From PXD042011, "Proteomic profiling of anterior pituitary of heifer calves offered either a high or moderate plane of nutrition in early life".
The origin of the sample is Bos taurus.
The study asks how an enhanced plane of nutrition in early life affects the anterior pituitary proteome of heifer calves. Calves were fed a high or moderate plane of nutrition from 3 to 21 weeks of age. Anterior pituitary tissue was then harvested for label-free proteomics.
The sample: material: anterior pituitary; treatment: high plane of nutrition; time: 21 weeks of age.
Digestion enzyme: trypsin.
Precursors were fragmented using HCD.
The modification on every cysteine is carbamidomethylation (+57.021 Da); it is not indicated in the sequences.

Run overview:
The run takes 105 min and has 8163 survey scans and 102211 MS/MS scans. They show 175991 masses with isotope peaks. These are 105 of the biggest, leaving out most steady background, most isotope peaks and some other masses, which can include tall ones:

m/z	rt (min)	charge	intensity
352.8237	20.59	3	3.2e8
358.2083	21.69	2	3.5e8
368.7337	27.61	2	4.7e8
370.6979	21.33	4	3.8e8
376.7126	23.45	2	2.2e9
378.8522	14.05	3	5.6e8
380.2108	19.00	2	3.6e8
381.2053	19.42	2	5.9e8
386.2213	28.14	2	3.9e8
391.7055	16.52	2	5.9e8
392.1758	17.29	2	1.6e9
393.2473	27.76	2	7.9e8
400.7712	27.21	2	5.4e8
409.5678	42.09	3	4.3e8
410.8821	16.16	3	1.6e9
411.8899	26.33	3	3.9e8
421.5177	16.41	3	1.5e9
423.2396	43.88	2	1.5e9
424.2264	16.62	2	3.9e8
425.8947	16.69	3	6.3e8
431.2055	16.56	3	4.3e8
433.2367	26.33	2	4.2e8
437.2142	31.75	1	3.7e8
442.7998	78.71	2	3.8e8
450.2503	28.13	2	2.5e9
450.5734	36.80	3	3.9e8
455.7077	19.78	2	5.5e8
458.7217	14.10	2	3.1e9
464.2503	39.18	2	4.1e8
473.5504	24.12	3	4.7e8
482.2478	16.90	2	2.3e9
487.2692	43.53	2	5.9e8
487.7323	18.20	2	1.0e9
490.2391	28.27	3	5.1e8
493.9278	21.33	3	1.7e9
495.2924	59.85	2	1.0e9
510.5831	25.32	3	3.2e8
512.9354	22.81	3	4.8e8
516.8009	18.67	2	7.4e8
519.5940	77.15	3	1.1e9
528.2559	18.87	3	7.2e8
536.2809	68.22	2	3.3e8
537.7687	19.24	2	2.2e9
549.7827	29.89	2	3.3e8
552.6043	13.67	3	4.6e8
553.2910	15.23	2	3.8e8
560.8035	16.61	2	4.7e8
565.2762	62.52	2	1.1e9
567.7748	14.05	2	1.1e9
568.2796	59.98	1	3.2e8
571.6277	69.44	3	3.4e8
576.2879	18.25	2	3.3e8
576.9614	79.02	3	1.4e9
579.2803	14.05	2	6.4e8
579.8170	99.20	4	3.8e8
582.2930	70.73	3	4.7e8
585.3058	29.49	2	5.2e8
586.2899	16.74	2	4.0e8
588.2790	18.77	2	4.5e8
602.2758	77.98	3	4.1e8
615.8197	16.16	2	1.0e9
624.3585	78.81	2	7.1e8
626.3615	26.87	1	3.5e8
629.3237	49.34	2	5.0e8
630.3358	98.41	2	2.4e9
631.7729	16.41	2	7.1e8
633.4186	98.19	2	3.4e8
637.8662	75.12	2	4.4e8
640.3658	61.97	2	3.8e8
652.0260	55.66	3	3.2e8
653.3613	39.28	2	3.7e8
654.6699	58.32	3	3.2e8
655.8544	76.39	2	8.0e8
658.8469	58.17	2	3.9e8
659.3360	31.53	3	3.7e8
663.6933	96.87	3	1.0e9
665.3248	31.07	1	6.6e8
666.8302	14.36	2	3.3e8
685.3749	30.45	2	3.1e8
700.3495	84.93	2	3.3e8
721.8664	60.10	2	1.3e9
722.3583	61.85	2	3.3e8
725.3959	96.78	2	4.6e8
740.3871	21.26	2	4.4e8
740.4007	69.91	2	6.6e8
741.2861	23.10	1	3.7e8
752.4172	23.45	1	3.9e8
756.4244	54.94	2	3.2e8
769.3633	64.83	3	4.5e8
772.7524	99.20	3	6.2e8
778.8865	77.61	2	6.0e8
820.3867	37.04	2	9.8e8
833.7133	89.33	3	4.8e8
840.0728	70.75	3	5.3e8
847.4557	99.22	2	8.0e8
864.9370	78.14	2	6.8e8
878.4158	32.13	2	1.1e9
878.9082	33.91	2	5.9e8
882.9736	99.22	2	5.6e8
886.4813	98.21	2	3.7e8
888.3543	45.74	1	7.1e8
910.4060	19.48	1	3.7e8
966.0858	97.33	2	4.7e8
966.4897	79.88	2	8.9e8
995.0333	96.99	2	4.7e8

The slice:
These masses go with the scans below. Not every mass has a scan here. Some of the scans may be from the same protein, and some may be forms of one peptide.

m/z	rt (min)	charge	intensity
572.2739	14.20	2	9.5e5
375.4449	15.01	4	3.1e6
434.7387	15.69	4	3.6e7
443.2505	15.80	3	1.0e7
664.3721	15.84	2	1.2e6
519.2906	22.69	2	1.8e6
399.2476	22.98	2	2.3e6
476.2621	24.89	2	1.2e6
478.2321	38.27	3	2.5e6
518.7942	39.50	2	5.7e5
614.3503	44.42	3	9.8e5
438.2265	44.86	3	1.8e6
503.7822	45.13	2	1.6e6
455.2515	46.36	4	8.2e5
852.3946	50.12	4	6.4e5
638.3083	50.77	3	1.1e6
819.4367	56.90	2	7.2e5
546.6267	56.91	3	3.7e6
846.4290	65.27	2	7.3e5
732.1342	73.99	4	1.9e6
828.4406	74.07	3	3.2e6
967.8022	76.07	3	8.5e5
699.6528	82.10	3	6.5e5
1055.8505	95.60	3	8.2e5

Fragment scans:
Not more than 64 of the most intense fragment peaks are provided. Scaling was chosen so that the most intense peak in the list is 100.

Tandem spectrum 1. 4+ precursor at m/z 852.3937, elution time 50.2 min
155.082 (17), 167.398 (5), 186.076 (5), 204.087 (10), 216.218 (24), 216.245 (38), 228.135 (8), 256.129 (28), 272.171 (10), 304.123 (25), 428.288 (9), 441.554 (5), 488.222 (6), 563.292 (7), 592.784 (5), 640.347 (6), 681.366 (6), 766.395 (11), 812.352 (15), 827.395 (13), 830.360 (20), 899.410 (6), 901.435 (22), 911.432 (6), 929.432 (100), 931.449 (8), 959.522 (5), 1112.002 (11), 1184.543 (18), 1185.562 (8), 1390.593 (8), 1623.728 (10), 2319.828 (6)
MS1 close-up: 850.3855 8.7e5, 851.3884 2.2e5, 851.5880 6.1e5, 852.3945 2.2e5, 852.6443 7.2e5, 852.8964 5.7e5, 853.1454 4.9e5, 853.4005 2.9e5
Peak assignments: 272.171 y2, 563.292 y4, 827.395 y6, 1623.728 y13, 812.352 y13^2+, 1112.002 y19^2+, 830.360 b8, 929.432 b9, 1184.543 b12, 592.784 b12^2+, 911.432 b9-H2O, 901.435 a9, 155.082 int. PG, 256.129 int. APS
Putative peptide: DSERAPSSVPGTPTSVTNPHSSSWDTYYQPR
Conf.: uncertain, 60%
From: Phosphatidylserine lipase ABHD16A (ABHD16A, Q1JPD2), if the peptide is right

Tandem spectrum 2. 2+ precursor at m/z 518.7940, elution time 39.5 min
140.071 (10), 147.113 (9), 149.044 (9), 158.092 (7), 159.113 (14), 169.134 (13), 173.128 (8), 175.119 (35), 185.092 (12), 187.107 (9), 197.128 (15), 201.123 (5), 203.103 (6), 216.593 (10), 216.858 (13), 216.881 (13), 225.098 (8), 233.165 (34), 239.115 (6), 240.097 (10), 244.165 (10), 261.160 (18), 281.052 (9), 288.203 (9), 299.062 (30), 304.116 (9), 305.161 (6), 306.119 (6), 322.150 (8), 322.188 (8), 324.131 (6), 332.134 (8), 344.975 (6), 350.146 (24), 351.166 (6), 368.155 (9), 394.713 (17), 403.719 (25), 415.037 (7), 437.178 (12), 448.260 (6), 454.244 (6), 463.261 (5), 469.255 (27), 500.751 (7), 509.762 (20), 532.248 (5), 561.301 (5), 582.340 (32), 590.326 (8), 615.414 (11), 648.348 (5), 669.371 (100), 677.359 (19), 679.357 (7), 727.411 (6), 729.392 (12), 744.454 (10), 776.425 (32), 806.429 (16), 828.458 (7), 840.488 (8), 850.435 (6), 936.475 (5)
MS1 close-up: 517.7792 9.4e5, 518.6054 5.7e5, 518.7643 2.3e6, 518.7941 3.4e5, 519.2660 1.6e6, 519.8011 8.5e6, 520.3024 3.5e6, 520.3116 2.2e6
Peak assignments: 175.119 y1, 590.326 y6, 677.359 y7, 776.425 y8, 261.160 b2, 158.092 y1-NH3, 233.165 a2
Putative peptide: FIVSTAVGSR
Conf.: probable, 90%
From: Supervillin (SVIL, O46385)

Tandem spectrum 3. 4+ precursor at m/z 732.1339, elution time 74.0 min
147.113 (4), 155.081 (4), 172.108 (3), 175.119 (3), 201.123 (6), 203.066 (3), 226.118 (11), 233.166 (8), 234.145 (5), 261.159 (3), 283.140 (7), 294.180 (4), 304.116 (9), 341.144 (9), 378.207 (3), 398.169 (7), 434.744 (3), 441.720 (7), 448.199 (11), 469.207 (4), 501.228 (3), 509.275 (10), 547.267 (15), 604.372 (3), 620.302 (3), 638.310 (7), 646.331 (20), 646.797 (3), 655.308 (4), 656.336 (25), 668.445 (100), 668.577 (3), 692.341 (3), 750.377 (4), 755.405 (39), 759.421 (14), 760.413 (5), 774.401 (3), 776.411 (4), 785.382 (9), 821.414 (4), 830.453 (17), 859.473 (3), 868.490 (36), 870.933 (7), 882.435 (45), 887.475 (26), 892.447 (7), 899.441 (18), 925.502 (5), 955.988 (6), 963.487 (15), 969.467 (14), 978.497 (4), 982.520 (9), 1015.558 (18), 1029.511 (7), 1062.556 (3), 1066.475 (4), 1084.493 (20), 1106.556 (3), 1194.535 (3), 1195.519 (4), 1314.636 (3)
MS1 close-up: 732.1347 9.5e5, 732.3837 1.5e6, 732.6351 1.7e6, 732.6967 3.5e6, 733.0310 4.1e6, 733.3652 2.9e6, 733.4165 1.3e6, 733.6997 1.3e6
Peak assignments: 147.113 y1, 234.145 y2, 604.372 y5, 776.411 y7, 978.497 y9, 1106.556 y10, 870.933 y16^2+, 899.441 y17^2+, 955.988 y18^2+, 1029.511 y19^2+, 656.336 b6, 755.405 b7, 378.207 b7^2+, 868.490 b8, 434.744 b8^2+, 1015.558 b9
Putative peptide: RLAAEDVIFIGPDTHAIQAMGDKIESK
Conf.: probable, 90%
From: Propionyl-CoA carboxylase alpha chain, mitochondrial (PCCA, A0A3Q1LYL5)

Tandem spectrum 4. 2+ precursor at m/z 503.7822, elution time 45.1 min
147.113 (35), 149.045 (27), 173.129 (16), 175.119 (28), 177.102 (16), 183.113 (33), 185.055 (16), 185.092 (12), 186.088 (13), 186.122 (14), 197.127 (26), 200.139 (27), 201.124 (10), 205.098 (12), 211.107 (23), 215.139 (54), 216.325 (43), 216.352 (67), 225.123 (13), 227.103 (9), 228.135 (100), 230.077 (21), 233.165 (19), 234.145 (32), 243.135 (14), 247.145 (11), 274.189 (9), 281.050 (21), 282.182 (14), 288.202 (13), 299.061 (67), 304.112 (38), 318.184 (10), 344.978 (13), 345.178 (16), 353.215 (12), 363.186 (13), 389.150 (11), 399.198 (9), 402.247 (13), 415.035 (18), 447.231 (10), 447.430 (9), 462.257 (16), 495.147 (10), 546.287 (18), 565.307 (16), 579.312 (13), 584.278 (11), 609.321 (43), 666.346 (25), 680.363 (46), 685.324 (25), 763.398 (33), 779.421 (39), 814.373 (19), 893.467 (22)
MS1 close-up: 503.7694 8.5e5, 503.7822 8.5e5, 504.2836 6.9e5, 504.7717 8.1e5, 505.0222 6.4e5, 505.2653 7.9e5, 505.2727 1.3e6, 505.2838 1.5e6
Peak assignments: 147.113 y1, 234.145 y2, 363.186 y3, 462.257 y4, 609.321 y5, 680.363 y6, 779.421 y7, 893.467 y8, 228.135 b2, 345.178 y3-H2O, 211.107 b2-NH3, 200.139 a2, 318.184 int. VAF
Putative peptide: LNVAFVESK
Conf.: secure, 99%
From: Supervillin (SVIL, O46385)

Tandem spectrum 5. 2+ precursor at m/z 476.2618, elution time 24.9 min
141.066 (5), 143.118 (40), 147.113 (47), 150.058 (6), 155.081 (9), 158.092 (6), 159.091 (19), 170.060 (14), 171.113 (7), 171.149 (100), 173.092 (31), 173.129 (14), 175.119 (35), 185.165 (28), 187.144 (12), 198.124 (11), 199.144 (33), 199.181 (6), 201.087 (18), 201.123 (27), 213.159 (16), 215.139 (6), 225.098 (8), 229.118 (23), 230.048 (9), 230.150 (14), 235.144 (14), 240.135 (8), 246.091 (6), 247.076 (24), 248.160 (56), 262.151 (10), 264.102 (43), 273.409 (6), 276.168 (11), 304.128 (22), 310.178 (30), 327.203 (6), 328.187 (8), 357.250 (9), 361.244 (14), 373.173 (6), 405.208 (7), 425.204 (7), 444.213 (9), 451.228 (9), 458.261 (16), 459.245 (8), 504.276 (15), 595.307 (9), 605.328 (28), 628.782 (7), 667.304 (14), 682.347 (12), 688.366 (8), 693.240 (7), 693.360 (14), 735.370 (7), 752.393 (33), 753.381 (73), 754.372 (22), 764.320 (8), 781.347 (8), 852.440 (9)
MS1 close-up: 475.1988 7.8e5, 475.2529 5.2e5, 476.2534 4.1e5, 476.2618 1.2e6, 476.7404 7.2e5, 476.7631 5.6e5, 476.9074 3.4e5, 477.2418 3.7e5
Peak assignments: 147.113 y1, 310.178 y2, 425.204 y3, 595.307 y5, 682.347 y6, 753.381 y7, 852.440 y8, 199.144 b2, 735.370 y7-H2O, 171.149 a2, 373.173 int. SGLD
Putative peptide: VVASGLDYK
Conf.: secure, 99%
From: NBAS subunit of NRZ tethering complex (NBAS, A0A3Q1MF39)
Probably co-isolated: AEFTVETR, charge 2, m/z 476.74; its peaks: 175.119 y1, 201.087 b2, 276.168 y2, 405.208 y3, 504.276 y4, 605.328 y5, 752.393 y6

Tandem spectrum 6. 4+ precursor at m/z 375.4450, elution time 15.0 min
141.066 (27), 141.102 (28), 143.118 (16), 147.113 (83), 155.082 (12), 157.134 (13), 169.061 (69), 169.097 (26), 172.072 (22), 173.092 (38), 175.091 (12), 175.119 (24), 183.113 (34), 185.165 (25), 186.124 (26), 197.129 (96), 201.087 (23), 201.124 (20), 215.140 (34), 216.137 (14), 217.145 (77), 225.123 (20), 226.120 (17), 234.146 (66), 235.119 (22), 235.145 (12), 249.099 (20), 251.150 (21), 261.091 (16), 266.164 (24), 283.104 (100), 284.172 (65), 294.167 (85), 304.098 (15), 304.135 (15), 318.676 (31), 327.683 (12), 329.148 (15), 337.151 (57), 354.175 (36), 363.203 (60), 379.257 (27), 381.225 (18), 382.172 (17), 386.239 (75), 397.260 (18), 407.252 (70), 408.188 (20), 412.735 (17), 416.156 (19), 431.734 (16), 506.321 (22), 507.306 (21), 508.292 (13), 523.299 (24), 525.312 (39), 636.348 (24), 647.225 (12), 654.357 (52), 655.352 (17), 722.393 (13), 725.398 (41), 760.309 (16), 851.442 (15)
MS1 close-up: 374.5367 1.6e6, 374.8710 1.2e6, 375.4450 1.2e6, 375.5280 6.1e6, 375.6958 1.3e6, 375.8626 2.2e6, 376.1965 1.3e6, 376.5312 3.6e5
Peak assignments: 147.113 y1, 234.146 y2, 175.091 y3^2+, 294.167 b2, 407.252 b3, 506.321 b4, 216.137 y2-H2O, 379.257 a3
Putative peptide: RHLVLACHYDSK
Conf.: secure, 99%
From: Glutaminyl-peptide cyclotransferase (QPCT, Q28120)
Probably co-isolated: EGNVAEQLHK, charge 3, m/z 375.53; its peaks: 284.172 y2, 397.260 y3, 525.312 y4, 654.357 y5, 725.398 y6

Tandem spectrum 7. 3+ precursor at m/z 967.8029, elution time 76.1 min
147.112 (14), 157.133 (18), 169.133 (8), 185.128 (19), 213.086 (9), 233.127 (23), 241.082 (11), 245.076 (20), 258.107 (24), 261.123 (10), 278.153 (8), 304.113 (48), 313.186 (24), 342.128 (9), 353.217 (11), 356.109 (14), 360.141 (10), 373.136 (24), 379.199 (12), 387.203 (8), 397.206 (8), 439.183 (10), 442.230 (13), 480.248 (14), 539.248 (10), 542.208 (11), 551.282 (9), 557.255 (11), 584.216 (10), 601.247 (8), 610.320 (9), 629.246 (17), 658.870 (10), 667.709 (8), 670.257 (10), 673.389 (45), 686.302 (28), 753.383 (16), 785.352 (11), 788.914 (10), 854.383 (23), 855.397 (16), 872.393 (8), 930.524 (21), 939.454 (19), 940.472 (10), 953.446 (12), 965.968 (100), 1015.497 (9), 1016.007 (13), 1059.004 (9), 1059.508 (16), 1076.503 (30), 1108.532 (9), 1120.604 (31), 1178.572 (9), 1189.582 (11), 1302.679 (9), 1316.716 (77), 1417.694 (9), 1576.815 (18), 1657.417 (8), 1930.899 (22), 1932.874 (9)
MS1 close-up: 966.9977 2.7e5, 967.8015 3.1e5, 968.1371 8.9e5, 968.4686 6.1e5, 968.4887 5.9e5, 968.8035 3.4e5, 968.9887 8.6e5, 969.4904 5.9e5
Peak assignments: 147.112 y1, 278.153 y2, 379.199 y3, 480.248 y4, 551.282 y5, 753.383 y7, 939.454 y8, 1076.503 y9, 1189.582 y10, 1302.679 y11, 1417.694 y12, 1930.899 y18, 965.968 y18^2+, 1015.497 y19^2+, 1059.004 y20^2+, 1108.532 y21^2+, 185.128 b2, 313.186 b3, 442.230 b4, 557.255 b5, 686.302 b6, 785.352 b7, 872.393 b8, 261.123 y2-NH3, 1059.508 y9-NH3, 539.248 b5-H2O, 854.383 b8-H2O, 953.446 b9-H2O, 157.133 a2, 245.076 int. ED, 258.107 int. QE, 373.136 int. QED, 1016.007 y19^2+ 13C
Putative peptide: ALQEDEVSVPGSNSADLLHWTTATTMK
Conf.: secure, 99%
From: NBAS subunit of NRZ tethering complex (NBAS, A0A3Q1MF39)

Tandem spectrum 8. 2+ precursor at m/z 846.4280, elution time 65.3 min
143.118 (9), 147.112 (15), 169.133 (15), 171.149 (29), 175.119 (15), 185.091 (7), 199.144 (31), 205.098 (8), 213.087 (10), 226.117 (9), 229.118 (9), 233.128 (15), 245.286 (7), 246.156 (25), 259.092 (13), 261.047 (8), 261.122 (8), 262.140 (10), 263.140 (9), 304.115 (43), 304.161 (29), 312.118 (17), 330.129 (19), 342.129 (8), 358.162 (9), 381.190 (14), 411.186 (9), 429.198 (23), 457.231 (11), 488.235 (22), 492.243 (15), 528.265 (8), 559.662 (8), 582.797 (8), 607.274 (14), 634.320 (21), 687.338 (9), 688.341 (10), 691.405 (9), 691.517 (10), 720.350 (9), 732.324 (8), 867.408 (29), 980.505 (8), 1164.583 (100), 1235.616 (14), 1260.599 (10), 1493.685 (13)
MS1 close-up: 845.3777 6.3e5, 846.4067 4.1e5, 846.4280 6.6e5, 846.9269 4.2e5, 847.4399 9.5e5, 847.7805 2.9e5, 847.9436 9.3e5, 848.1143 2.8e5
Peak assignments: 175.119 y1, 492.243 y4, 607.274 y5, 720.350 y6, 867.408 y7, 980.505 y8, 1164.583 y10, 582.797 y10^2+, 1235.616 y11, 1493.685 y13, 199.144 b2, 457.231 b4, 528.265 b5, 171.149 a2, 185.091 int. PS, 229.118 int. VE, 259.092 int. EE, 312.118 int. EEA-H2O, 330.129 int. EEA, 358.162 int. VEE, 429.198 int. VEEA
Putative peptide: VVEEAPSIFLDSETR
Conf.: secure, 99%
From: Propionyl-CoA carboxylase alpha chain, mitochondrial (PCCA, A0A3Q1LYL5)

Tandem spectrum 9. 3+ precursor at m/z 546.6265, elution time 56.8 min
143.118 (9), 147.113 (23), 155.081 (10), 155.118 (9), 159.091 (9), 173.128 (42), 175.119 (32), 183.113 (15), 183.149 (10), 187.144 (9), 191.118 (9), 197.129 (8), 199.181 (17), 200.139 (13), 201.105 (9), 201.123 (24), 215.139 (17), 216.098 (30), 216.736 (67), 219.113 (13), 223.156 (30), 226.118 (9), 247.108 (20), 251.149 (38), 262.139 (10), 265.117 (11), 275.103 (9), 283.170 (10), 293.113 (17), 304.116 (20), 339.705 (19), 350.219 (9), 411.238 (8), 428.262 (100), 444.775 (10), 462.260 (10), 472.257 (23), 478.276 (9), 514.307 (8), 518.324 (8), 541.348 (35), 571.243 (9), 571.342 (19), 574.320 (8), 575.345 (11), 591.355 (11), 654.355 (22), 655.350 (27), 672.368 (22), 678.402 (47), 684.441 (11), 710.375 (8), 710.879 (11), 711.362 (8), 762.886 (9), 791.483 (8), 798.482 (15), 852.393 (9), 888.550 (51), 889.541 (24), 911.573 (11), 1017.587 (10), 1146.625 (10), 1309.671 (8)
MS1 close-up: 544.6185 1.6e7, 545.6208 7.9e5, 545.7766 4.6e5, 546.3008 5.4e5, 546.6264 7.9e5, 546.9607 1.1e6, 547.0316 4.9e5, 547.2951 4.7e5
Peak assignments: 175.119 y1, 428.262 y4, 541.348 y5, 678.402 y6, 339.705 y6^2+, 791.483 y7, 888.550 y8, 444.775 y8^2+, 1017.587 y9, 1146.625 y10, 1309.671 y11, 655.350 y11^2+, 762.886 y13^2+, 201.123 b2, 411.238 y4-NH3, 710.375 y12-H2O^2+, 183.113 b2-H2O, 173.128 a2, 710.879 y12-H2O^2+ 13C
Putative peptide: LSQYEEPIHLPGVR
Conf.: secure, 99%
From: Propionyl-CoA carboxylase alpha chain, mitochondrial (PCCA, A0A3Q1LYL5)

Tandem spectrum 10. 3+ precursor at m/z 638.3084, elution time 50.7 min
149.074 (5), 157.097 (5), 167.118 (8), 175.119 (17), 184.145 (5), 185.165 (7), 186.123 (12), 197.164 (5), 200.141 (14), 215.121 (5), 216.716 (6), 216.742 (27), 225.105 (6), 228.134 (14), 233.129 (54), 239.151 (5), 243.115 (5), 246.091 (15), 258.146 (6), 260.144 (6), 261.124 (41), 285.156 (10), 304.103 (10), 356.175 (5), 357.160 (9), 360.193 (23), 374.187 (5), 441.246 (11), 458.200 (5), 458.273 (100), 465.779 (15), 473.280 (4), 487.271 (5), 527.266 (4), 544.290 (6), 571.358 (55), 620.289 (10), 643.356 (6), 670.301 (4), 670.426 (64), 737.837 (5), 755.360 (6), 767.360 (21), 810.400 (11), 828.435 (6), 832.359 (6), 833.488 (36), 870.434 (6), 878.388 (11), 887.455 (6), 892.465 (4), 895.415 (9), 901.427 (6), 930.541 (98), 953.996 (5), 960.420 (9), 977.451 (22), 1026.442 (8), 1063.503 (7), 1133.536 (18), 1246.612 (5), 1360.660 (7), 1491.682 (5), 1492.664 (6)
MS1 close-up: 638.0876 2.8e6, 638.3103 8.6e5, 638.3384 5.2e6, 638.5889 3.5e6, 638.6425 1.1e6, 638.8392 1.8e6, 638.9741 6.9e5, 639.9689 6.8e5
Peak assignments: 620.289 y5, 767.360 y6, 895.415 y7, 1026.442 y8, 755.360 y13^2+, 887.455 b8, 258.146 y2-H2O, 878.388 y7-NH3, 1492.664 y13-NH3, 239.151 b2-H2O, 870.434 b8-NH3, 1491.682 b13-NH3
Putative peptide: QKFETPGVMQFTNEEK
Conf.: probable, 90%
From: 2-oxoglutarate dehydrogenase complex component E1 (OGDH, Q148N0)

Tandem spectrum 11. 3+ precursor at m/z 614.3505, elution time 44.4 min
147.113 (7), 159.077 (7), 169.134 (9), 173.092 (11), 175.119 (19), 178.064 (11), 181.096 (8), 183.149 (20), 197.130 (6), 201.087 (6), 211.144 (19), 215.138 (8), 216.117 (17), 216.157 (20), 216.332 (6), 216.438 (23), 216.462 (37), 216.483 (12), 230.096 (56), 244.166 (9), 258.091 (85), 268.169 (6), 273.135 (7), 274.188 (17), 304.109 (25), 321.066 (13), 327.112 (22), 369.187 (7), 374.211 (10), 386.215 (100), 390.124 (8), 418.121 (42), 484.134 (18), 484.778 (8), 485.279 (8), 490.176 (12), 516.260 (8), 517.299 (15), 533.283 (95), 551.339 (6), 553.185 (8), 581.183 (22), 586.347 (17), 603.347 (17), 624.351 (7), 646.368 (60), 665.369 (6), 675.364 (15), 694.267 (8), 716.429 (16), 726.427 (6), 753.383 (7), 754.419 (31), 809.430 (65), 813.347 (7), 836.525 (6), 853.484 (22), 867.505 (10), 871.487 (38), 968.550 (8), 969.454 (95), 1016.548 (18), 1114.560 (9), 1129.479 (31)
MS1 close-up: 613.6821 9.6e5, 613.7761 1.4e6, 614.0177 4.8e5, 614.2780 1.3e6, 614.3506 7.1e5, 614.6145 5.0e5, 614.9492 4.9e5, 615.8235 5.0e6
Peak assignments: 147.113 y1, 517.299 y5, 675.364 y7, 871.487 y9, 485.279 b5, 754.419 b8, 867.505 b9, 968.550 b10, 484.778 b10^2+, 853.484 y9-H2O, 665.369 b7-H2O, 726.427 a8
Putative peptide: RGLASPTAITPVASPVSSK via the M+2 peak
Conf.: favoured, 80%
From: Supervillin (SVIL, O46385), if the peptide is right

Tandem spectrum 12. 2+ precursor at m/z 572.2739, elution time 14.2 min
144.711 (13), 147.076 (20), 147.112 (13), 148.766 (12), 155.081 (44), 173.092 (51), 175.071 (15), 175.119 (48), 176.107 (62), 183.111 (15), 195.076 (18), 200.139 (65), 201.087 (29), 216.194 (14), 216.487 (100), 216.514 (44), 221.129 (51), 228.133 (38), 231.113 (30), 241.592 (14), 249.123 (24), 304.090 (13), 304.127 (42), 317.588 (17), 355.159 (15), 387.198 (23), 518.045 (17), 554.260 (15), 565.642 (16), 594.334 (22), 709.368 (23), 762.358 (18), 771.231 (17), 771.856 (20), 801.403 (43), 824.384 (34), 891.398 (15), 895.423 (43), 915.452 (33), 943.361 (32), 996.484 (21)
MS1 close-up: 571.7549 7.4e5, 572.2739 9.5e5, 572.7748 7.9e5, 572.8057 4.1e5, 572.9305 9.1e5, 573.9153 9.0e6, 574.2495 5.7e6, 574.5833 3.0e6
Peak assignments: 175.119 y1, 594.334 y4, 709.368 y5, 824.384 y6, 895.423 y7, 996.484 y8, 249.123 b2, 231.113 b2-H2O, 221.129 a2
Putative peptide: FTADDQYKR
Conf.: secure, 99%
From: NBAS subunit of NRZ tethering complex (NBAS, A0A3Q1MF39)

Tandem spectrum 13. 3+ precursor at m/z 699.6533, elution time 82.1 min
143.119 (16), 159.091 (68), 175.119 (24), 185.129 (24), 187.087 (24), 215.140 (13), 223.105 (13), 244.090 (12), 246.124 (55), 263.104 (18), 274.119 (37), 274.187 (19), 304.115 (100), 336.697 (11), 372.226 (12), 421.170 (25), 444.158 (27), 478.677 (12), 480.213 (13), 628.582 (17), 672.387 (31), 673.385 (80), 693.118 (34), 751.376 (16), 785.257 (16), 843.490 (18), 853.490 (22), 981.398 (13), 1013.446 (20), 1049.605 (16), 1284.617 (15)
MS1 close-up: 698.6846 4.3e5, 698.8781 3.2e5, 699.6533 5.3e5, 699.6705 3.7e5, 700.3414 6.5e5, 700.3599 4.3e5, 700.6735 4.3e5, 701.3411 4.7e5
Peak assignments: none
Putative peptide: unknown

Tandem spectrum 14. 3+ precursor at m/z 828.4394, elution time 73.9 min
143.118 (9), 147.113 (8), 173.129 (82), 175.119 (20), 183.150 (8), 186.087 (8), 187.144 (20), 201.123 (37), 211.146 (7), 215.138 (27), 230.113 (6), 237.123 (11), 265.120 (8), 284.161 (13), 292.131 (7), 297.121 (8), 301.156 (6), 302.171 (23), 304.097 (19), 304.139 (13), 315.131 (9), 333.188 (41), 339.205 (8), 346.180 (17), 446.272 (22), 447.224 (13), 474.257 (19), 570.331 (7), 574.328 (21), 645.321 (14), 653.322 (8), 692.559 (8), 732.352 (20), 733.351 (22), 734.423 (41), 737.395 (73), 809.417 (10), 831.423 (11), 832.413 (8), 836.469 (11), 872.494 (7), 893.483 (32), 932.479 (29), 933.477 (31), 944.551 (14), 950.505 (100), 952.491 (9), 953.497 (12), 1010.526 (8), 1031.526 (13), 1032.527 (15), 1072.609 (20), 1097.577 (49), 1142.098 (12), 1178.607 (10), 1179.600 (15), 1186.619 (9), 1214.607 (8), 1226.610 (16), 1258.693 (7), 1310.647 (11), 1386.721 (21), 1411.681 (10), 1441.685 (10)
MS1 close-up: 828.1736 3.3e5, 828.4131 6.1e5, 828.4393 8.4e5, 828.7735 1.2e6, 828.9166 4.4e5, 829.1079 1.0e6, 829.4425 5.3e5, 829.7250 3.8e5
Peak assignments: 175.119 y1, 333.188 y3, 446.272 y4, 574.328 y5, 737.395 y6, 836.469 y7, 893.483 y8, 950.505 y9, 1097.577 y10, 1226.610 y11, 1411.681 y13, 953.497 y17^2+, 1142.098 y20^2+, 201.123 b2, 302.171 b3, 734.423 b6, 944.551 b8, 1072.609 b9, 1386.721 b12, 932.479 y9-H2O, 933.477 y9-NH3, 284.161 b3-H2O, 447.224 b4-H2O, 1010.526 b18-H2O^2+, 173.129 a2, 183.150 int. PL-CO, 186.087 int. QG, 211.146 int. PL, 237.123 int. TY-CO, 265.120 int. TY, 292.131 int. YQ, 297.121 int. GQE-H2O, 315.131 int. GQE, 339.205 int. PLQ, 653.322 int. PLQGQE
Putative peptide: SLTYLRPLQGQEFGGVYQIGTR
Conf.: secure, 99%
From: NBAS subunit of NRZ tethering complex (NBAS, A0A3Q1MF39)
Probably co-isolated: TLMMFVTVSGNPTEK, charge 2, m/z 827.91; its peaks: 147.113 y1, 215.138 b2, 346.180 b3, 474.257 y4, 645.321 y6, 732.352 y7, 831.423 y8, 1178.607 y11

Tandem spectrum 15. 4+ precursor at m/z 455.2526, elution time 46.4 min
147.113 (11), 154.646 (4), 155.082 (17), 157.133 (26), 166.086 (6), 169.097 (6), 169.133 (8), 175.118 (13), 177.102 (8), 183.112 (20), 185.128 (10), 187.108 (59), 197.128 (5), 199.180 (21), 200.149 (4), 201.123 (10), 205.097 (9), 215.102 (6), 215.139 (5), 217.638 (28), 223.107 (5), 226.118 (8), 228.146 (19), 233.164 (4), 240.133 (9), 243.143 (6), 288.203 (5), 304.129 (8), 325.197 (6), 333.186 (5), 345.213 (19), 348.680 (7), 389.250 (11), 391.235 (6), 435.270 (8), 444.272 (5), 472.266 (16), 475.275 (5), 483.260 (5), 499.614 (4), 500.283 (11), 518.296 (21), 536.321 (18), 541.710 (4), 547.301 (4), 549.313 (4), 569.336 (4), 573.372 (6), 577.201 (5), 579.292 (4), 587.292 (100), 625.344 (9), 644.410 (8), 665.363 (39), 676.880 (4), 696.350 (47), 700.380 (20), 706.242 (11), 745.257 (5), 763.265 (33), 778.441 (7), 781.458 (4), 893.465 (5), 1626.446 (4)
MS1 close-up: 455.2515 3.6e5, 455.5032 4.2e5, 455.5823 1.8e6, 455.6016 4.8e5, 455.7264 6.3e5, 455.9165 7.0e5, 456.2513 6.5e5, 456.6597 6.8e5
Peak assignments: none
Putative peptide: unassigned
Several fragments fit a peptide of similar m/z: RAPFDLFENKK, charge 3, m/z 455.58; its peaks: 147.113 y1, 228.146 b2, 325.197 b3, 389.250 y3, 472.266 b4, 518.296 y4, 587.292 b5, 665.363 y5, 700.380 b6, 778.441 y6

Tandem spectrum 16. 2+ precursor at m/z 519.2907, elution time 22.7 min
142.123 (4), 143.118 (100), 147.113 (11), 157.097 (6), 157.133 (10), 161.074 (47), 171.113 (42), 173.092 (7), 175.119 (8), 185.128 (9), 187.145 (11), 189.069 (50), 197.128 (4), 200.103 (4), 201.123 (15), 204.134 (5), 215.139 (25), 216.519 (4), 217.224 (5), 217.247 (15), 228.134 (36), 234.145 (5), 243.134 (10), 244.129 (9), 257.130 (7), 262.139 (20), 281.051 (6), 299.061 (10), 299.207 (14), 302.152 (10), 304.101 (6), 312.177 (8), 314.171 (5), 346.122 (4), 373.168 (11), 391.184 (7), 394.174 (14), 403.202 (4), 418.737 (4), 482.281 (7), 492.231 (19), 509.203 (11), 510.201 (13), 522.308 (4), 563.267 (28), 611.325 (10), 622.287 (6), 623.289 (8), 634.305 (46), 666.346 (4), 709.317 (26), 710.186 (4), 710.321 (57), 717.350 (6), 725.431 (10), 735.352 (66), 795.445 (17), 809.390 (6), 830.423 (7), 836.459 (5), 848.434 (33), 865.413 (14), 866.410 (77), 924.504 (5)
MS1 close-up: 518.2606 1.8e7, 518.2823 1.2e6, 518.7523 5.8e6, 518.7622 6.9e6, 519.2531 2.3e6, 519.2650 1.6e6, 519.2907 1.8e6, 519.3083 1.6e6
Peak assignments: 175.119 y1, 482.281 y4, 611.325 y5, 795.445 y7, 243.134 b2, 314.171 b3, 215.139 a2
Putative peptide: LEAIEHGLR
Conf.: probable, 90%
From: Glutaminyl-peptide cyclotransferase (QPCT, Q28120)
Probably co-isolated: AVGVSIDCSK, charge 2, m/z 518.26; its peaks: 147.113 y1, 171.113 b2, 228.134 b3, 234.145 y2, 394.174 y3, 509.203 y4, 622.287 y5, 709.317 y6, 865.413 y8

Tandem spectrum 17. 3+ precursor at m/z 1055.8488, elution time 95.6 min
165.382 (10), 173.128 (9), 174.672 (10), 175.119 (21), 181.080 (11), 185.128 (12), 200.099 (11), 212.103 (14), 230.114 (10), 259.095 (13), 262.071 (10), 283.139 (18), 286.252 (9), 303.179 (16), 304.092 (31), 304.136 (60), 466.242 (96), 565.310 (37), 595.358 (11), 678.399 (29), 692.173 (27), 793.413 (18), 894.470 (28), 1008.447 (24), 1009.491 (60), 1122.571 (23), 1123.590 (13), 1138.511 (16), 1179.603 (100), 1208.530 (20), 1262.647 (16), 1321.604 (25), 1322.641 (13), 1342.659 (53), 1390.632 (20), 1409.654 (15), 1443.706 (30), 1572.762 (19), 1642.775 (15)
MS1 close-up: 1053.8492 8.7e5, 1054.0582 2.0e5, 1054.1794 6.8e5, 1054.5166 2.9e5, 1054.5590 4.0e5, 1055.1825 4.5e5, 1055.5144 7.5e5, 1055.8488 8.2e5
Peak assignments: 175.119 y1, 303.179 y2, 466.242 y3, 565.310 y4, 678.399 y5, 793.413 y6, 894.470 y7, 1009.491 y8, 1122.571 y9, 1179.603 y10, 1342.659 y11, 1443.706 y12, 1642.775 y14, 1008.447 b8, 1208.530 b10, 1321.604 b11, 1390.632 b12-H2O, 185.128 int. AL, 212.103 int. QT-H2O, 230.114 int. QT
Putative peptide: KIESEEYEEALSLAQTYGLDTDLVYQR via the M+2 peak
Conf.: probable, 95%
From: NBAS subunit of NRZ tethering complex (NBAS, A0A3Q1MF39)

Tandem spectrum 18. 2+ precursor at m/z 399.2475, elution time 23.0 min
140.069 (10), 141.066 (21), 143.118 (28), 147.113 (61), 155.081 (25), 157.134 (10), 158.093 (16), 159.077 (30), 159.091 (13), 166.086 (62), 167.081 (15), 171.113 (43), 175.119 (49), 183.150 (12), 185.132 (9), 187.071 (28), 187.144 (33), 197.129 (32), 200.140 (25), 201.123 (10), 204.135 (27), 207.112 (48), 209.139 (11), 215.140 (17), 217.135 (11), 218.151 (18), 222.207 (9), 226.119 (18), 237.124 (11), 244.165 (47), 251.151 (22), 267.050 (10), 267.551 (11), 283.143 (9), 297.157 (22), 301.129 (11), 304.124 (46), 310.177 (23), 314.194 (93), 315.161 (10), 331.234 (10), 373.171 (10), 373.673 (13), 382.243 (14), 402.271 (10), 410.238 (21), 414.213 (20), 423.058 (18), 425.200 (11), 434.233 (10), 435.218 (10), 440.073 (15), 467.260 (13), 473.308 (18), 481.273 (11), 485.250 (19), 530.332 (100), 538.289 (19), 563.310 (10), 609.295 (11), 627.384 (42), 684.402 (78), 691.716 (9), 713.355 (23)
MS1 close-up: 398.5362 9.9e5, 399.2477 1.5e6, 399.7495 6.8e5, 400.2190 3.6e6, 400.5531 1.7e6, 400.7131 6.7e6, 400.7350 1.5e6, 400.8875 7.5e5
Peak assignments: 147.113 y1, 218.151 y2, 331.234 y3, 402.271 y4, 473.308 y5, 530.332 y6, 627.384 y7, 314.194 y7^2+, 684.402 y8, 171.113 b2, 467.260 b6, 200.140 y2-H2O, 201.123 y2-NH3, 143.118 a2, 226.119 int. PGA, 297.157 int. PGAA, 410.238 int. PGAAL, 481.273 int. PGAALA
Putative peptide: LGPGAALAK
Conf.: secure, 99%
From: Vesicle transport protein (SFT2D3, A0AAA9RWM0)

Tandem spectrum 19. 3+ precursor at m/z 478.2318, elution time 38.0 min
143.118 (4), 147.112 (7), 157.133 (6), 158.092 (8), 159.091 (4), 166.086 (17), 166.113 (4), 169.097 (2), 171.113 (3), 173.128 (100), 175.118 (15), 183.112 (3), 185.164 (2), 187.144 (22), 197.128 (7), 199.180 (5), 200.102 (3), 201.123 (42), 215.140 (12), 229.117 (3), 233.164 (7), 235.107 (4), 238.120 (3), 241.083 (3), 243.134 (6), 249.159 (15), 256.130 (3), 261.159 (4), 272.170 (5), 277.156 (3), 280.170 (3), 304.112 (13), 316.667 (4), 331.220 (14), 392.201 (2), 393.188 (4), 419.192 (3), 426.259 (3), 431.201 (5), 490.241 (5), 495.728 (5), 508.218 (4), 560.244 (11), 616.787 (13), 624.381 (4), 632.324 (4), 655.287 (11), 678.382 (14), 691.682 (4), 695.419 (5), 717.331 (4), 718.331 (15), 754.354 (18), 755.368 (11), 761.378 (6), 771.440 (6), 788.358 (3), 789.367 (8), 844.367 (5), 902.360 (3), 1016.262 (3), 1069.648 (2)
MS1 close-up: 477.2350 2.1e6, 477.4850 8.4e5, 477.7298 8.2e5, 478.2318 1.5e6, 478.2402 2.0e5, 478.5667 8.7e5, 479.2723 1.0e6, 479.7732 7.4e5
Peak assignments: 175.118 y1, 331.220 y2, 166.113 y2^2+, 632.324 y4, 316.667 y4^2+, 431.201 y7^2+, 495.728 y8^2+, 560.244 y9^2+, 616.787 y10^2+, 201.123 b2, 158.092 y1-NH3, 844.367 y7-NH3, 183.112 b2-H2O, 173.128 a2, 215.140 int. IE-CO, 243.134 int. IE, 159.091 immonium W
Putative peptide: SLIEEGGDWDRR
Conf.: secure, 99%
From: 26S proteasome non-ATPase regulatory subunit 6 (PSMD6, Q3T0B2)

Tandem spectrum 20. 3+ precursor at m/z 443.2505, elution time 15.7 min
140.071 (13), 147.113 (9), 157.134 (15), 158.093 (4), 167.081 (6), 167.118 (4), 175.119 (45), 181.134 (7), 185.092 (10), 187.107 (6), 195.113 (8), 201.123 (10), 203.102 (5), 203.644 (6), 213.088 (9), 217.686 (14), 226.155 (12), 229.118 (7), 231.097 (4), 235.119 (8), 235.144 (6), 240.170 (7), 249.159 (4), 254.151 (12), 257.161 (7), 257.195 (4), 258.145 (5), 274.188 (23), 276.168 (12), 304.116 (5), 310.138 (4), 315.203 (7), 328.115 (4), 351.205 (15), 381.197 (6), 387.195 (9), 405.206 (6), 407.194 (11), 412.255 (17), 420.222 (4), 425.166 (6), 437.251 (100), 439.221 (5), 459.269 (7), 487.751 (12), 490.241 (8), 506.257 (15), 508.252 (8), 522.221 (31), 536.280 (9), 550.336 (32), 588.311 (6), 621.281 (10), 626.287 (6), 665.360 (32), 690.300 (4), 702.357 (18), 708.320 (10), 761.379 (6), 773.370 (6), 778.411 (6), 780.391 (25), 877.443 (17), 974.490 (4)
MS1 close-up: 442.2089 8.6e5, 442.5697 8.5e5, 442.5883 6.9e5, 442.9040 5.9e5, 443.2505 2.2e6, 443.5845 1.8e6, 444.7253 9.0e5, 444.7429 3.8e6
Peak assignments: 175.119 y1, 274.188 y2, 437.251 y3, 550.336 y4, 665.360 y5, 780.391 y6, 877.443 y7, 439.221 y7^2+, 974.490 y8, 487.751 y8^2+, 536.280 y9^2+, 257.195 b2, 226.155 b4^2+, 778.411 b7, 158.093 y1-NH3, 257.161 y2-NH3, 420.222 y3-NH3, 240.170 b2-NH3, 761.379 b7-NH3, 381.197 b7-NH3^2+, 167.118 int. PP-CO, 185.092 int. PD-CO, 195.113 int. PP, 201.123 int. DI-CO, 213.088 int. PD, 229.118 int. DI, 310.138 int. PPD, 328.115 int. PDD, 407.194 int. PPPD, 425.166 int. PPDD, 522.221 int. PPPDD
Putative peptide: KKPPPDDIYVR
Conf.: secure, 99%
From: Glutathione S-transferase A4 (GSTA4, Q5E9G0)

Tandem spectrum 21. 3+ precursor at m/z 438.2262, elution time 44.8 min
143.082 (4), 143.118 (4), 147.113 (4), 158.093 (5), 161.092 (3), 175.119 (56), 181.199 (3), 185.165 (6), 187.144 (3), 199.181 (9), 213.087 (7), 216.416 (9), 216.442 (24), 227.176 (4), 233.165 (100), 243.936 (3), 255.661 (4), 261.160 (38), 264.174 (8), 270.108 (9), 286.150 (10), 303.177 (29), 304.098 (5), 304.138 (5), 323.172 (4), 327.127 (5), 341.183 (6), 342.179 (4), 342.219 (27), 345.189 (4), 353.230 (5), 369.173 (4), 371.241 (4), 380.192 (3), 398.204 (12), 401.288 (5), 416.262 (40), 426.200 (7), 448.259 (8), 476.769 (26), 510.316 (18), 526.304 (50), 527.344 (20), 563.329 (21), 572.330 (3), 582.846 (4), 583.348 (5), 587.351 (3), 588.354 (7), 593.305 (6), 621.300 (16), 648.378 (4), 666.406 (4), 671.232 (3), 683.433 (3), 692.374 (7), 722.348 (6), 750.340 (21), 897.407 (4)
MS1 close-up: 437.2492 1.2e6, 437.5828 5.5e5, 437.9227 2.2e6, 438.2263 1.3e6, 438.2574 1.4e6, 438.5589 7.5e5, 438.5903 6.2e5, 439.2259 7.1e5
Peak assignments: 175.119 y1, 303.177 y2, 416.262 y3, 563.329 y4, 692.374 y5, 345.189 b3, 621.300 b5, 750.340 b6, 897.407 b7, 158.093 y1-NH3, 286.150 y2-NH3, 161.092 a2, 593.305 a5, 722.348 a6
Putative peptide: STRFEEFLQR
Conf.: secure, 99%
From: 2-oxoglutarate dehydrogenase complex component E1 (OGDH, Q148N0)

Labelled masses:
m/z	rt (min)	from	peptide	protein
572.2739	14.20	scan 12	FTADDQYKR	NBAS
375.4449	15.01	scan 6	RHLVLACHYDSK	QPCT
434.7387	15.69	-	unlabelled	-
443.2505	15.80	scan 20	KKPPPDDIYVR	GSTA4
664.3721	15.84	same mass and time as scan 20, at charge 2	KKPPPDDIYVR	GSTA4
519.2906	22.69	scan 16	LEAIEHGLR	QPCT
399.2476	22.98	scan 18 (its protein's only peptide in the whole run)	LGPGAALAK	SFT2D3 (rests on one peptide)
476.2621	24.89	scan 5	VVASGLDYK	NBAS
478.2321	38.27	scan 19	SLIEEGGDWDRR	PSMD6
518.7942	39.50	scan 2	FIVSTAVGSR	SVIL
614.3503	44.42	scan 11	RGLASPTAITPVASPVSSK via the M+2 peak (uncertain)	SVIL, if the peptide is right
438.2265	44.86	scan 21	STRFEEFLQR	OGDH
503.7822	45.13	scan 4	LNVAFVESK	SVIL
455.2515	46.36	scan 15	unlabelled	-
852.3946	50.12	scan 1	DSERAPSSVPGTPTSVTNPHSSSWDTYYQPR (uncertain)	ABHD16A, if the peptide is right
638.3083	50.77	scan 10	QKFETPGVMQFTNEEK	OGDH
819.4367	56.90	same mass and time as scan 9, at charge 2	LSQYEEPIHLPGVR	PCCA
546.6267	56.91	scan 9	LSQYEEPIHLPGVR	PCCA
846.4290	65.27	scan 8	VVEEAPSIFLDSETR	PCCA
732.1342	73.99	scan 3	RLAAEDVIFIGPDTHAIQAMGDKIESK	PCCA
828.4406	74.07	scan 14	SLTYLRPLQGQEFGGVYQIGTR	NBAS
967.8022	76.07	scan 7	ALQEDEVSVPGSNSADLLHWTTATTMK	NBAS
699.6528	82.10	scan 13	unlabelled	-
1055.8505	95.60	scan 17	KIESEEYEEALSLAQTYGLDTDLVYQR via the M+2 peak	NBAS

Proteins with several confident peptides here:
- Scans 2 and 4: 2 peptides of Supervillin (SVIL, O46385). These scans cover residues 1363-1371 and 1767-1776 of its 2194 residues. Scan 11 may belong here too.
- Scans 3, 8 and 9: 3 peptides of Propionyl-CoA carboxylase alpha chain, mitochondrial (PCCA, A0A3Q1LYL5). These scans cover residues 155-181, 299-313 and 417-430 of its 750 residues.
- Scans 5, 7, 12, 14 and 17: 5 peptides of NBAS subunit of NRZ tethering complex (NBAS, A0A3Q1MF39). These scans cover residues 522-548, 1167-1193, 1218-1239, 1438-1446 and 1571-1579 of its 2149 residues.
- Scans 6 and 16: 2 peptides of Glutaminyl-peptide cyclotransferase (QPCT, Q28120). These scans cover residues 133-144 and 271-279 of its 361 residues.
- Scans 10 and 21: 2 peptides of 2-oxoglutarate dehydrogenase complex component E1 (OGDH, Q148N0). These scans cover residues 236-251 and 261-270 of its 1023 residues.